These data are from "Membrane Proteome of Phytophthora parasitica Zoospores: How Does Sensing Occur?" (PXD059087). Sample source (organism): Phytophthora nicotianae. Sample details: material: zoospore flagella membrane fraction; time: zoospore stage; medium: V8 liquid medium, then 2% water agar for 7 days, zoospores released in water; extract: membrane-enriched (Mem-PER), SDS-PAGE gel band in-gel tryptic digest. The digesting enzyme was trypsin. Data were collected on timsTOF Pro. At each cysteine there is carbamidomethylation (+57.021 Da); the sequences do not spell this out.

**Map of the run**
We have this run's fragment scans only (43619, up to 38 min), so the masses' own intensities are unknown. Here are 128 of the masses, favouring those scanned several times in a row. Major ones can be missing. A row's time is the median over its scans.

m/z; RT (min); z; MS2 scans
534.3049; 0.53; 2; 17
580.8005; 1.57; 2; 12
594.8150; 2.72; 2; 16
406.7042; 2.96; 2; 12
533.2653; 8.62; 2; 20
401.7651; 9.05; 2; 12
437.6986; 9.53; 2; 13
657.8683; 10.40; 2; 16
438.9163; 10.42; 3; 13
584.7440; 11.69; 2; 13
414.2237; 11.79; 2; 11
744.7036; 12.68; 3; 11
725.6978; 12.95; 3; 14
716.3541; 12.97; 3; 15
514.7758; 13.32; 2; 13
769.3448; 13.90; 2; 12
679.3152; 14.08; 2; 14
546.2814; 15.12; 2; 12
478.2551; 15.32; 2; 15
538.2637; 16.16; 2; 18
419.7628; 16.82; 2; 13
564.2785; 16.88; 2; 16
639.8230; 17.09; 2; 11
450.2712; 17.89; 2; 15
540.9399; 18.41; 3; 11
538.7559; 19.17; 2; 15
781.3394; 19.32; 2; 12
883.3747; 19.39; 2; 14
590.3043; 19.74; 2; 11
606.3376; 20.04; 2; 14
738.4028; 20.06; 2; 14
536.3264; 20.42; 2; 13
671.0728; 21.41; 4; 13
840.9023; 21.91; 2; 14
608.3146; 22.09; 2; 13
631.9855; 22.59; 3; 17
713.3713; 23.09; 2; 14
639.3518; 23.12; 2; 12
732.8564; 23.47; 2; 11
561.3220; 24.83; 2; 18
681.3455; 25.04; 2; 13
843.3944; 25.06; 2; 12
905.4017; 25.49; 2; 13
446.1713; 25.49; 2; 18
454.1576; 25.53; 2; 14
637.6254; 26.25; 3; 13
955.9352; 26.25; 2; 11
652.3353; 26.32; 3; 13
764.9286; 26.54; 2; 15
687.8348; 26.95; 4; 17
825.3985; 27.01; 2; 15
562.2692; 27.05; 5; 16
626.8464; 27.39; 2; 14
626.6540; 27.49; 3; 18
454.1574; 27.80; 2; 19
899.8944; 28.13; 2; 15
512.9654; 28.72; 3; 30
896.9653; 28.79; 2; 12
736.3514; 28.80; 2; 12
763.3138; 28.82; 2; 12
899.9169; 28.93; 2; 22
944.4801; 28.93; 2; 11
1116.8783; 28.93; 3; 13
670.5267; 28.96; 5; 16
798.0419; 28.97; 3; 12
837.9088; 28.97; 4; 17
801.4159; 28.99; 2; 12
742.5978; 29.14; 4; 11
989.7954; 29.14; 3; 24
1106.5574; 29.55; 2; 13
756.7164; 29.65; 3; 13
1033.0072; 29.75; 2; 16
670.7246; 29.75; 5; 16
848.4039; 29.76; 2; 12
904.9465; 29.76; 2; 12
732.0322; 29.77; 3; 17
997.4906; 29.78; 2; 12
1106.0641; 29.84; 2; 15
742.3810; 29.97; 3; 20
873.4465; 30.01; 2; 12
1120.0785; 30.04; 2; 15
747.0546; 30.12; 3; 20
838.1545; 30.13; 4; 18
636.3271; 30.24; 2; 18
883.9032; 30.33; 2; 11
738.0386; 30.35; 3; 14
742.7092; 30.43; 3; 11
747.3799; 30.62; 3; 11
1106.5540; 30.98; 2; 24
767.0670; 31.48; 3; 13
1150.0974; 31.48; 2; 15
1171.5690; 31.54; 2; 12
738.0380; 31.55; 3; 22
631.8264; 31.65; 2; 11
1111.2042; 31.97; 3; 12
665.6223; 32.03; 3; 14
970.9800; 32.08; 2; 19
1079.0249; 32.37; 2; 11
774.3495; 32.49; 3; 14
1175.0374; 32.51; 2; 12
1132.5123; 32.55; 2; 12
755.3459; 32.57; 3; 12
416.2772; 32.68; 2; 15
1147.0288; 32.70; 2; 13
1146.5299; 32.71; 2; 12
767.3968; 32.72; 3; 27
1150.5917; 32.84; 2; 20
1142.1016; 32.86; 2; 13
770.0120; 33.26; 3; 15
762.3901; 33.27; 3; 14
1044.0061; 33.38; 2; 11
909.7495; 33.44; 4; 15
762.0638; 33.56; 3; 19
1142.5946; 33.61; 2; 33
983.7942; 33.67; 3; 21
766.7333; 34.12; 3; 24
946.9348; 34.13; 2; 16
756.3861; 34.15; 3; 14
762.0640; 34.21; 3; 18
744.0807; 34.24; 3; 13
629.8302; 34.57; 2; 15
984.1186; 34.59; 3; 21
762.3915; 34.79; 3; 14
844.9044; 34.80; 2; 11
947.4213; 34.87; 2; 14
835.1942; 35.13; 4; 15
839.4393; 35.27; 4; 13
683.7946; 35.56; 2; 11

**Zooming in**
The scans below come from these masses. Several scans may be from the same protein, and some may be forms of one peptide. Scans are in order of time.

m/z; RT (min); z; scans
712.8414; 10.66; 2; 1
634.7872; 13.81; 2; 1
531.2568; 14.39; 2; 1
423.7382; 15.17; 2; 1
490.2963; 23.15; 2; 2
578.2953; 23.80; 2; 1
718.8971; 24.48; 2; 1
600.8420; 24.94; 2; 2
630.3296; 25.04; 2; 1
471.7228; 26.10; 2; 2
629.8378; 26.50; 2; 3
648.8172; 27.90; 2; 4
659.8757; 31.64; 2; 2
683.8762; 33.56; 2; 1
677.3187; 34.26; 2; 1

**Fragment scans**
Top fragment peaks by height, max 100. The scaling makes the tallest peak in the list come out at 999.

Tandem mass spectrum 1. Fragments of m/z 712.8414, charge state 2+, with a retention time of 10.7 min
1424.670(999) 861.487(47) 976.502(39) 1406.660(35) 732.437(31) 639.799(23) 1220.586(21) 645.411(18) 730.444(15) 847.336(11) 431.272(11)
Annotated peaks: 431.272 y3 | 645.411 y5 | 732.437 y6 | 861.487 y7 | 976.502 y8 | 1220.586 y10 | 1424.670 parent
Best match: FGDEDESLTQKR, 90%
Source protein: Endoplasmin (AM587_10017650, A0A0W8C7F1)

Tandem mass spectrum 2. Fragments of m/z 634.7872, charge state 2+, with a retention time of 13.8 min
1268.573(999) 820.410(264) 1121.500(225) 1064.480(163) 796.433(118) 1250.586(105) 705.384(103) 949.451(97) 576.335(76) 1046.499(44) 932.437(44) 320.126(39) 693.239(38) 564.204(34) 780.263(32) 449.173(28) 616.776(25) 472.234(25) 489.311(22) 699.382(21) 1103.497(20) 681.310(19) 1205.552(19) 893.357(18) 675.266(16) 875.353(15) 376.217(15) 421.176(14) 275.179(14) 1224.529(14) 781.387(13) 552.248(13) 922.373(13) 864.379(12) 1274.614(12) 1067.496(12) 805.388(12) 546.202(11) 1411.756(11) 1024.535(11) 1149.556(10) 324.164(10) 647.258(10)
Against scan 1, the neutral mass is about 156.11 Da lighter. Shifted by that mass: that scan's y5 to 489.311 (y4 here), y6 to 576.335 (y5 here), y7 to 705.384 (y6 here), y8 to 820.410 (y7 here), y10 to 1064.480 (y9 here).
Annotated peaks: 320.126 b3 | 376.217 y3 | 421.176 a4 | 449.173 b4 | 489.311 y4 | 552.248 y10-H2O++ | 564.204 b5 | 576.335 y5 | 693.239 b6 | 705.384 y6 | 780.263 b7 | 820.410 y7 | 875.353 b8-H2O | 893.357 b8 | 932.437 y8-NH3 | 949.451 y8 | 1064.480 y9 | 1103.497 y10-H2O | 1121.500 y10 | 1268.573 parent
Best match: FGDEDESLTQK, 99%
Source protein: Endoplasmin (AM587_10017650, A0A0W8C7F1)

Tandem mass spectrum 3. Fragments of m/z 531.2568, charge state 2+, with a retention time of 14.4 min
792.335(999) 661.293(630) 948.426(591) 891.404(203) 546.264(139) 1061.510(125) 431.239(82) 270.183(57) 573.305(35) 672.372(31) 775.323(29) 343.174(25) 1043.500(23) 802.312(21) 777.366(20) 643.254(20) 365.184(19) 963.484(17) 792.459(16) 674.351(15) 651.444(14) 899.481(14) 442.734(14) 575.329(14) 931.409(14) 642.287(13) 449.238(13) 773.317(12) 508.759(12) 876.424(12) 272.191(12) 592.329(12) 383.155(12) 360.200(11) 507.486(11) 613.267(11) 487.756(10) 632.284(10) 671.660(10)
Annotated peaks: 270.183 b3 | 343.174 y3-NH3 | 360.200 y3 | 431.239 y4 | 546.264 y5 | 613.267 b6-H2O | 661.293 y6 | 792.335 y7 | 891.404 y8 | 948.426 y9 | 1061.510 parent
Best match: LGVMDDAANR, 99%
Source protein: Endoplasmin (AM587_10017650, A0A0W8C7F1)

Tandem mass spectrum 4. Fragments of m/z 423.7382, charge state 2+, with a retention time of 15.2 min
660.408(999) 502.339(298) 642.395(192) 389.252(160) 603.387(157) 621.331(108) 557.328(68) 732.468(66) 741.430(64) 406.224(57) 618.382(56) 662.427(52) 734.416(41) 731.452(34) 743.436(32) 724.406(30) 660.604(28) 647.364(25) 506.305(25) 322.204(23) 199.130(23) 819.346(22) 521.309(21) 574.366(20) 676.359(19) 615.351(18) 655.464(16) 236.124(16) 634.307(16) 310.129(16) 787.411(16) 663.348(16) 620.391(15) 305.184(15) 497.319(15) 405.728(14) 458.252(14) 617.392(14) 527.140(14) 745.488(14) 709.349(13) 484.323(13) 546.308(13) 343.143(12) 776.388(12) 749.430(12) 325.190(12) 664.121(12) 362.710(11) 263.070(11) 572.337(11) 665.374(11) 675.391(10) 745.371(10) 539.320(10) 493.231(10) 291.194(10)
Annotated peaks: 389.252 y3 | 484.323 y4-H2O | 502.339 y4 | 603.387 y5 | 642.395 y6-H2O | 660.408 y6 | 731.452 y7
Best match: DAGTLTIR, 99%
Source protein: Endoplasmin (AM587_10017650, A0A0W8C7F1)

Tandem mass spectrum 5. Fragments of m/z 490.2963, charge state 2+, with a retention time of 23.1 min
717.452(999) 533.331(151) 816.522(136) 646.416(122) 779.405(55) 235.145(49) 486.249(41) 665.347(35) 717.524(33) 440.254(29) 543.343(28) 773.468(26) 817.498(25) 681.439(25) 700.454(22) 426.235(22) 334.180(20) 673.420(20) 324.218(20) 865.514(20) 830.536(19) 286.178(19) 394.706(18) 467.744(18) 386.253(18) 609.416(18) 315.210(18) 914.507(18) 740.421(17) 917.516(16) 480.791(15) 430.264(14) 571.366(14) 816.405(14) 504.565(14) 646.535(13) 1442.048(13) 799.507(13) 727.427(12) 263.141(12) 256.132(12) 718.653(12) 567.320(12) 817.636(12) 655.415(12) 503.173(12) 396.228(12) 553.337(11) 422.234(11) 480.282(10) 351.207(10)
Annotated peaks: 235.145 a2 | 263.141 b2 | 286.178 internal-ALT | 334.180 b3 | 533.331 y5 | 646.416 y6 | 717.452 y7 | 816.522 y8
Best match: YVALTTALK, 99%
Source protein: Endoplasmin (AM587_10017650, A0A0W8C7F1)

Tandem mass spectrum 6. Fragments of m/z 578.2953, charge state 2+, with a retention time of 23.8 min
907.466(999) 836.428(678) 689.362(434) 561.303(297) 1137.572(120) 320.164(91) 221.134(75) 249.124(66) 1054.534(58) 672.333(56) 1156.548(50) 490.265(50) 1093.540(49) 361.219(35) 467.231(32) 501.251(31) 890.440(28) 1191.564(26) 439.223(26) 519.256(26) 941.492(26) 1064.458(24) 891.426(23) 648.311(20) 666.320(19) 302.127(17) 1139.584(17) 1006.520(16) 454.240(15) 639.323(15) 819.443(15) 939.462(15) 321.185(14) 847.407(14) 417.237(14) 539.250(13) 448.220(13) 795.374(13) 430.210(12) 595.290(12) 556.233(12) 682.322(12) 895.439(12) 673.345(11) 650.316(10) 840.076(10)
Annotated peaks: 249.124 b2 | 320.164 b3 | 361.219 y3 | 454.240 y8++ | 467.231 b4 | 490.265 y4 | 519.256 y9-NH3++ | 561.303 y5 | 595.290 b5 | 648.311 b6-H2O | 666.320 b6 | 672.333 y6-NH3 | 689.362 y6 | 795.374 b7 | 836.428 y7 | 890.440 y8-NH3 | 907.466 y8 | 1054.534 y9
Best match: TFAFQAEVSR, 99%
Source protein: Endoplasmin (AM587_10017650, A0A0W8C7F1)

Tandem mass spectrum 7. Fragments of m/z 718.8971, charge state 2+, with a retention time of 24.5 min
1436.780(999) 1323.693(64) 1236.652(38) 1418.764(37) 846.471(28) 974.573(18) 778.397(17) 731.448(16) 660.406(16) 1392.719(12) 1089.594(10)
Annotated peaks: 660.406 y6 | 731.448 y7 | 846.471 y8 | 974.573 y9 | 1089.594 y10 | 1236.652 y11 | 1323.693 y12 | 1436.780 parent
Best match: ISFDKDAGTLTIR, 99%
Source protein: Endoplasmin (AM587_10017650, A0A0W8C7F1)

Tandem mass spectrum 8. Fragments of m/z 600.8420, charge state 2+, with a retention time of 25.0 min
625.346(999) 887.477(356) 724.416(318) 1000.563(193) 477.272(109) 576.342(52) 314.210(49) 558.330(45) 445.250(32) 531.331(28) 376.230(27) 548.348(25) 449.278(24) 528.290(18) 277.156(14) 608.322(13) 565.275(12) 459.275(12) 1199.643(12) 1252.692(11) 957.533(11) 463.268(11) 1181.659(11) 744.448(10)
Annotated peaks: 277.156 internal-LY | 314.210 b3 | 449.278 a4 | 477.272 b4 | 528.290 y5 | 548.348 a5 | 558.330 b5-H2O | 576.342 b5 | 608.322 y6-NH3 | 625.346 y6 | 724.416 y7 | 887.477 y8 | 1000.563 y9
Best match: SILYVPGQAPR, 99%
Source protein: Endoplasmin (AM587_10017650, A0A0W8C7F1)

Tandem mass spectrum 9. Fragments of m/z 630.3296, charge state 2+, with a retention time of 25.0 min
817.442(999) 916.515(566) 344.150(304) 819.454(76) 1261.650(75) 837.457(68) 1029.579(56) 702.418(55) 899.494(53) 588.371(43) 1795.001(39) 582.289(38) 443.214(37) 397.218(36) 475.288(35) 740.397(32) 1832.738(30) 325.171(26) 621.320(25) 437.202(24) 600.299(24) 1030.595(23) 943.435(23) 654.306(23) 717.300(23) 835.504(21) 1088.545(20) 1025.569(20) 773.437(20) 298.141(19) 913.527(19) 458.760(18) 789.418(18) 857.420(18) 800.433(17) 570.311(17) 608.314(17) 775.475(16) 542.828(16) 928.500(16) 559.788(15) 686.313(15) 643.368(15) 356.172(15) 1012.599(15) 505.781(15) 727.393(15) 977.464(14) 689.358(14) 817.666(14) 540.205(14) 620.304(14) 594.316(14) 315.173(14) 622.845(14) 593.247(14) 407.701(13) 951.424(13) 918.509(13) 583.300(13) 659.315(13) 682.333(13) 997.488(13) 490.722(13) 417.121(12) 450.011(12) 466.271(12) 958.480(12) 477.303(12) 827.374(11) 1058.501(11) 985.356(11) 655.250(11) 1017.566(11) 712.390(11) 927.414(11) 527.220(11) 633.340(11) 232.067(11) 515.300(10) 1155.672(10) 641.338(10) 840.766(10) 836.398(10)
Annotated peaks: 344.150 b3 | 443.214 b4 | 458.760 y9++ | 475.288 y5 | 515.300 y10++ | 588.371 y6 | 621.320 parent-H2O++ | 655.250 b6-NH3 | 702.418 y7 | 817.442 y8 | 899.494 y9-NH3 | 916.515 y9 | 943.435 b9 | 1029.579 y10
Best match: DDLVN(deam)NLGTVAK, 95%
Source protein: Endoplasmin (AM587_10017650, A0A0W8C7F1)

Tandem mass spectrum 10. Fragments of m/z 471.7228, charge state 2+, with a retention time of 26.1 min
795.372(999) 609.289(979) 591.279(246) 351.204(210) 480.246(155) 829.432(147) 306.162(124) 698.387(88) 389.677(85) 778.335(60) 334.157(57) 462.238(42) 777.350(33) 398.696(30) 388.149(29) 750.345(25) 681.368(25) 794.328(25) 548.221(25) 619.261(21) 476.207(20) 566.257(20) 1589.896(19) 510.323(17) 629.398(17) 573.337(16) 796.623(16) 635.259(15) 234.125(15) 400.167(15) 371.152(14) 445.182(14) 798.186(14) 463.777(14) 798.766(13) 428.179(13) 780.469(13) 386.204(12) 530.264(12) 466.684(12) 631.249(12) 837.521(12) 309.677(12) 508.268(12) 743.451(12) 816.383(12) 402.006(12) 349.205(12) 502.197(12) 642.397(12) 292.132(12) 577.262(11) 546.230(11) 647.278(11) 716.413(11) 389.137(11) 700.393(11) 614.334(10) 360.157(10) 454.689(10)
Annotated peaks: 306.162 a2 | 334.157 b2 | 351.204 y3 | 389.677 y6-NH3++ | 445.182 b3-H2O | 462.238 y4-H2O | 480.246 y4 | 591.279 y5-H2O | 609.289 y5 | 777.350 y6-H2O | 795.372 y6
Best match: FWEEFGK, 99%
Source protein: Endoplasmin (AM587_10017650, A0A0W8C7F1)

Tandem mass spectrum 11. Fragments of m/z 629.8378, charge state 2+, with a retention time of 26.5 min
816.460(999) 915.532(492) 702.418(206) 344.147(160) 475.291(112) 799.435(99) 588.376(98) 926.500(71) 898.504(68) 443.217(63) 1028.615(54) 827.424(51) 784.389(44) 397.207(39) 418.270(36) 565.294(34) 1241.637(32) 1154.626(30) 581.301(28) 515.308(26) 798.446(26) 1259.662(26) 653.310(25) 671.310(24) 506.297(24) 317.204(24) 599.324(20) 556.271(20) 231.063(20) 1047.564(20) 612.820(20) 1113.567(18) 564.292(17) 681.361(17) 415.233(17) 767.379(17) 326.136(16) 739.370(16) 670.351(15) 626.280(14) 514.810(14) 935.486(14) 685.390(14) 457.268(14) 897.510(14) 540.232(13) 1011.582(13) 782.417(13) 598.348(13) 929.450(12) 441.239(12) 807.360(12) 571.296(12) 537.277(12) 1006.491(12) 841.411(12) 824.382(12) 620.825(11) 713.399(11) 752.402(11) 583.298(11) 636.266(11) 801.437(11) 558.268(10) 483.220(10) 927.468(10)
Compared with scan 9, the neutral mass is about 0.98 Da lighter. Shared peaks include that scan's b3, b4, y5, y6 and y7. Moved by the same mass, divided by the ion's charge: that scan's y8 to 816.460, y9 to 915.532, y10 to 1028.615, y10++ to 514.810.
Annotated peaks: 231.063 b2 | 326.136 b3-H2O | 344.147 b3 | 418.270 y4 | 443.217 b4 | 475.291 y5 | 506.297 y10-NH3++ | 514.810 y10++ | 540.232 b5-NH3 | 588.376 y6 | 671.310 b6 | 685.390 y7-NH3 | 702.418 y7 | 784.389 b7 | 798.446 y8-H2O | 799.435 y8-NH3 | 816.460 y8 | 824.382 b8-NH3 | 841.411 b8 | 898.504 y9-NH3 | 915.532 y9 | 1011.582 y10-NH3 | 1028.615 y10
Best match: DDLVNNLGTVAK, 99%
Source protein: Endoplasmin (AM587_10017650, A0A0W8C7F1)

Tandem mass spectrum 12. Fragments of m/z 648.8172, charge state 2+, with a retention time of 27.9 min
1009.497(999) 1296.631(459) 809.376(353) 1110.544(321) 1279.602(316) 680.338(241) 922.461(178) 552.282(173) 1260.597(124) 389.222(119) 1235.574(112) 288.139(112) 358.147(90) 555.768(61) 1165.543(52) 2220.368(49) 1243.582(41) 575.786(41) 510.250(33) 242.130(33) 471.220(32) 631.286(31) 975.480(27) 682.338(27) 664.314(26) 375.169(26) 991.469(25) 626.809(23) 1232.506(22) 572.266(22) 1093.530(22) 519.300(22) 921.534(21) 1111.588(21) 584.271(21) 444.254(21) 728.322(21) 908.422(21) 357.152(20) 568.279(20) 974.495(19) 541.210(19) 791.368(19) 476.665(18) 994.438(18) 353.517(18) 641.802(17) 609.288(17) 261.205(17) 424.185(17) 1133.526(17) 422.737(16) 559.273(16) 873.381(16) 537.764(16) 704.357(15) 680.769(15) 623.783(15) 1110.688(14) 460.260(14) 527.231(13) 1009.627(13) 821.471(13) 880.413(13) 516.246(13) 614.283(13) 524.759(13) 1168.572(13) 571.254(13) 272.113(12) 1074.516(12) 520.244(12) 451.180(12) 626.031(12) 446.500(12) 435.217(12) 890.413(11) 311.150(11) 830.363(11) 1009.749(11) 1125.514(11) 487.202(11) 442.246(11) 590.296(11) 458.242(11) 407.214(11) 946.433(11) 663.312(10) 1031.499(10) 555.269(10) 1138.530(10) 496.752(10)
Annotated peaks: 288.139 b2 | 357.152 b3-H2O | 375.169 b3 | 389.222 y3 | 520.244 internal-EQYV | 552.282 y4 | 555.768 y9++ | 663.312 y5-NH3 | 680.338 y5 | 728.322 b6-NH3 | 791.368 y6-H2O | 809.376 y6 | 890.413 b7-H2O | 908.422 b7 | 922.461 y7 | 991.469 y8-H2O | 1009.497 y8 | 1093.530 y9-NH3 | 1110.544 y9 | 1296.631 parent
Best match: WTSLEQYVDR, 99%
Source protein: Endoplasmin (AM587_10017650, A0A0W8C7F1)

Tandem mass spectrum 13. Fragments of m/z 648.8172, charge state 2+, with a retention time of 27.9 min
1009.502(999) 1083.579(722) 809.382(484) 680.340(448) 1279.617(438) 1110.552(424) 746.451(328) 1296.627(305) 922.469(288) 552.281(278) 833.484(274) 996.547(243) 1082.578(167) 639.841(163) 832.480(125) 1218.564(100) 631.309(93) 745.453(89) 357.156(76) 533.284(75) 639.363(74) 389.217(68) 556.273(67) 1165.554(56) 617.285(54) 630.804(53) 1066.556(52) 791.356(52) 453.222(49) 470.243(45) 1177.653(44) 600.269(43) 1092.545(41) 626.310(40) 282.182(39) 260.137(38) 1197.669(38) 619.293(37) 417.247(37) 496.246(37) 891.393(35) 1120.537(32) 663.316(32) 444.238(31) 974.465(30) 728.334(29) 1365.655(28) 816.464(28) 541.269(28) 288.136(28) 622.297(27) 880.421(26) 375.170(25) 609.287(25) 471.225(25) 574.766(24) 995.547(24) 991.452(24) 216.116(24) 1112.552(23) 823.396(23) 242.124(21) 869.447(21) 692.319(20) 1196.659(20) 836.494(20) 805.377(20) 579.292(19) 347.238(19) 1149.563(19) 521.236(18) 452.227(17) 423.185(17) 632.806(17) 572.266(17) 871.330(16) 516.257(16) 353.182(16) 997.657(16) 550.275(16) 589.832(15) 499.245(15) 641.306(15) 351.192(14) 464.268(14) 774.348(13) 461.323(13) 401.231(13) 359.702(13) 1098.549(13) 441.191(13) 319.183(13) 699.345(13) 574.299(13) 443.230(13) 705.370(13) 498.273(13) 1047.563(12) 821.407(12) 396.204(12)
The same precursor as scan 12 and at about the same time. Recurring here: that scan's b3, y3, y4, y5, y6, y7, y8 and y9.
Annotated peaks: 288.136 b2 | 357.156 b3-H2O | 375.170 b3 | 389.217 y3 | 453.222 y7-NH3++ | 470.243 b4-H2O | 496.246 y8-H2O++ | 552.281 y4 | 663.316 y5-NH3 | 680.340 y5 | 728.334 b6-NH3 | 809.382 y6 | 891.393 b7-NH3 | 922.469 y7 | 1009.502 y8 | 1092.545 y9-H2O | 1110.552 y9 | 1296.627 parent
Best match: WTSLEQYVDR, 99%
Source protein: Endoplasmin (AM587_10017650, A0A0W8C7F1)
Probable co-eluting peptide: VLSYSPSTLSLK (2+), giving 745.453 y7 | 832.480 y8 | 995.547 y9 | 1082.578 y10

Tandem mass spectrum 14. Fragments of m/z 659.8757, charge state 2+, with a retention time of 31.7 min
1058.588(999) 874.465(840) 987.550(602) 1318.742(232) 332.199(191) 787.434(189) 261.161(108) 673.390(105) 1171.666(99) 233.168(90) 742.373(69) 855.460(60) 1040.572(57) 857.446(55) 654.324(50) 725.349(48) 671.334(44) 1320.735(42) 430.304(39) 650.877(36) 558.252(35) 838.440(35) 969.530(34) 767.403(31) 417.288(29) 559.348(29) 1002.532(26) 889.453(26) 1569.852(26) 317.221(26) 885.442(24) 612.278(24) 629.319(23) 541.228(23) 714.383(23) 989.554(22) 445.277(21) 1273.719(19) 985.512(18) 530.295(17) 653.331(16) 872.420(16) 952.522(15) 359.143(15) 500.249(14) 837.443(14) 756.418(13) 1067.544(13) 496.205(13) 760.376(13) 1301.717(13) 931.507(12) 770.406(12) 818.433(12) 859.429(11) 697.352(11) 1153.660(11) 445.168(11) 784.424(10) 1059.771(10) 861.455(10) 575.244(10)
Annotated peaks: 233.168 a2 | 261.161 b2 | 317.221 y3 | 332.199 b3 | 430.304 y4 | 445.168 internal-SNNE | 559.348 y5 | 673.390 y6 | 770.406 y7-NH3 | 787.434 y7 | 857.446 y8-NH3 | 861.455 a8 | 872.420 b8-NH3 | 874.465 y8 | 889.453 b8 | 985.512 b9-NH3 | 987.550 y9 | 1002.532 b9 | 1040.572 y10-H2O | 1058.588 y10 | 1153.660 y11-H2O | 1171.666 y11 | 1318.742 parent
Best match: FLALSNNELLGK, 99%
Source protein: Endoplasmin (AM587_10017650, A0A0W8C7F1)

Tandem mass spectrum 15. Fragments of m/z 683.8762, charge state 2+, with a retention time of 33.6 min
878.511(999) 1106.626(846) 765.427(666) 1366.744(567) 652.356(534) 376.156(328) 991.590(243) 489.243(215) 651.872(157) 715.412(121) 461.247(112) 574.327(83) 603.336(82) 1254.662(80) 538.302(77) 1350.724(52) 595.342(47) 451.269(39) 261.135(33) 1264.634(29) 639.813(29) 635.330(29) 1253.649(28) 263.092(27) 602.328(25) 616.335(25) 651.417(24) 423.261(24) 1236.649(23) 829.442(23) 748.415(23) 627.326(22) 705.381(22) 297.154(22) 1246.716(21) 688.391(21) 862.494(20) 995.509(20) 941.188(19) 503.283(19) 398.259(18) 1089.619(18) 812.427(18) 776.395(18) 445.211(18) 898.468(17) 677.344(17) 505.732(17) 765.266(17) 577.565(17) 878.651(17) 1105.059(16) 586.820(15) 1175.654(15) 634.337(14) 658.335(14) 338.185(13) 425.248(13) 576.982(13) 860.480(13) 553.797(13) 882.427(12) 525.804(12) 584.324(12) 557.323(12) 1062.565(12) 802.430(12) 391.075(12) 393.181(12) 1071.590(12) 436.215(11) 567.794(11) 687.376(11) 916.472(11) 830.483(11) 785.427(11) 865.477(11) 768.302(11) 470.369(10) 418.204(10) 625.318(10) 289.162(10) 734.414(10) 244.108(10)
Annotated peaks: 338.185 y2 | 376.156 b3 | 451.269 y3 | 461.247 a4 | 489.243 b4 | 538.302 y4 | 574.327 a5 | 584.324 b5-H2O | 602.328 b5 | 627.326 y10++ | 634.337 y5-H2O | 635.330 y5-NH3 | 652.356 y5 | 715.412 b6 | 748.415 y6-NH3 | 765.427 y6 | 812.427 b7-NH3 | 829.442 b7 | 878.511 y7 | 898.468 b8-H2O | 916.472 b8 | 991.590 y8 | 1089.619 y9-NH3 | 1106.626 y9 | 1236.649 y10-NH3 | 1253.649 y10 | 1366.744 parent
Best match: LM(ox)DILINSLYR, 99%
Source protein: Endoplasmin (AM587_10017650, A0A0W8C7F1)

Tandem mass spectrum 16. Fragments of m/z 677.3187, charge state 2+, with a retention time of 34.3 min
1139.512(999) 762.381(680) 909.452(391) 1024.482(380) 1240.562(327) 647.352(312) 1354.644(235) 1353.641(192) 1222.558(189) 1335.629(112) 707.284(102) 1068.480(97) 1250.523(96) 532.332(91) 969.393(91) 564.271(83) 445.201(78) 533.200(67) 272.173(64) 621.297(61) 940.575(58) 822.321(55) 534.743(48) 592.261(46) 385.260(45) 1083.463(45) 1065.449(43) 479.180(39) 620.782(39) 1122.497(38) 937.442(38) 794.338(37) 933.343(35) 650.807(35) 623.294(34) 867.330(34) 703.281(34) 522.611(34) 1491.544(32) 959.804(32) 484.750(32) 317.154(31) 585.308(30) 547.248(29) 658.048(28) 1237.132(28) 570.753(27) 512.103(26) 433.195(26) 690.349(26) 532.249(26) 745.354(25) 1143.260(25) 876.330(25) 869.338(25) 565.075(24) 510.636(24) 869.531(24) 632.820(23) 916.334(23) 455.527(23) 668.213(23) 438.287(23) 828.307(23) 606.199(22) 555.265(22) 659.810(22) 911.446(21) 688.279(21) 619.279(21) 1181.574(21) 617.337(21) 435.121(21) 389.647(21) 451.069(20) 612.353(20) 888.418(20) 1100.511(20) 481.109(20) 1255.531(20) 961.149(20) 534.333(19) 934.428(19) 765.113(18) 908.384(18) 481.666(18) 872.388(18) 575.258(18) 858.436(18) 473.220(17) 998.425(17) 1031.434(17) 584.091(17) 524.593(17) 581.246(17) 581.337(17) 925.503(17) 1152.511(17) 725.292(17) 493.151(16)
Annotated peaks: 272.173 y2 | 385.260 y3 | 445.201 b4 | 479.180 internal-TDDF | 532.332 y4 | 564.271 a5 | 592.261 b5 | 620.782 y10++ | 647.352 y5 | 707.284 b6 | 745.354 y6-NH3 | 762.381 y6 | 822.321 b7 | 909.452 y7 | 969.393 b8 | 1024.482 y8 | 1122.497 y9-NH3 | 1139.512 y9 | 1222.558 y10-H2O | 1240.562 y10 | 1353.641 parent | 1354.644 parent M+1
Best match: ITDDFDDFLPR, 99%
Source protein: Endoplasmin (AM587_10017650, A0A0W8C7F1)

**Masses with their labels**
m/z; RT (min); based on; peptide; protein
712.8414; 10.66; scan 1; FGDEDESLTQKR; Endoplasmin (A0A0W8C7F1)
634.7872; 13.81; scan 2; FGDEDESLTQK; Endoplasmin (A0A0W8C7F1)
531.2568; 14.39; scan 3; LGVMDDAANR; Endoplasmin (A0A0W8C7F1)
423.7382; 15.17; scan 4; DAGTLTIR; Endoplasmin (A0A0W8C7F1)
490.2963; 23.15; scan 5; YVALTTALK; Endoplasmin (A0A0W8C7F1)
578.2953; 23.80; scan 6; TFAFQAEVSR; Endoplasmin (A0A0W8C7F1)
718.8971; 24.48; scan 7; ISFDKDAGTLTIR; Endoplasmin (A0A0W8C7F1)
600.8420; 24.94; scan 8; SILYVPGQAPR; Endoplasmin (A0A0W8C7F1)
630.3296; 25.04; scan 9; DDLVN(deam)NLGTVAK; Endoplasmin (A0A0W8C7F1)
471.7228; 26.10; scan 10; FWEEFGK; Endoplasmin (A0A0W8C7F1)
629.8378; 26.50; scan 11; DDLVNNLGTVAK; Endoplasmin (A0A0W8C7F1)
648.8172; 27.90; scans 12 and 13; WTSLEQYVDR; Endoplasmin (A0A0W8C7F1)
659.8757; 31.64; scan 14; FLALSNNELLGK; Endoplasmin (A0A0W8C7F1)
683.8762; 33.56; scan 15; LM(ox)DILINSLYR; Endoplasmin (A0A0W8C7F1)
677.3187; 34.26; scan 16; ITDDFDDFLPR; Endoplasmin (A0A0W8C7F1)

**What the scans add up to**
- Scans 1, 2, 3, 4, 5, 6, 7, 8, 9, 10, 11, 12, 13, 14, 15 and 16: 14 peptides of Endoplasmin (AM587_10017650, A0A0W8C7F1). These scans cover residues 61-81, 103-114, 122-134, 143-154, 377-387, 409-419, 519-525, 529-538, 556-565, 633-644 and 652-660 of its 835 residues.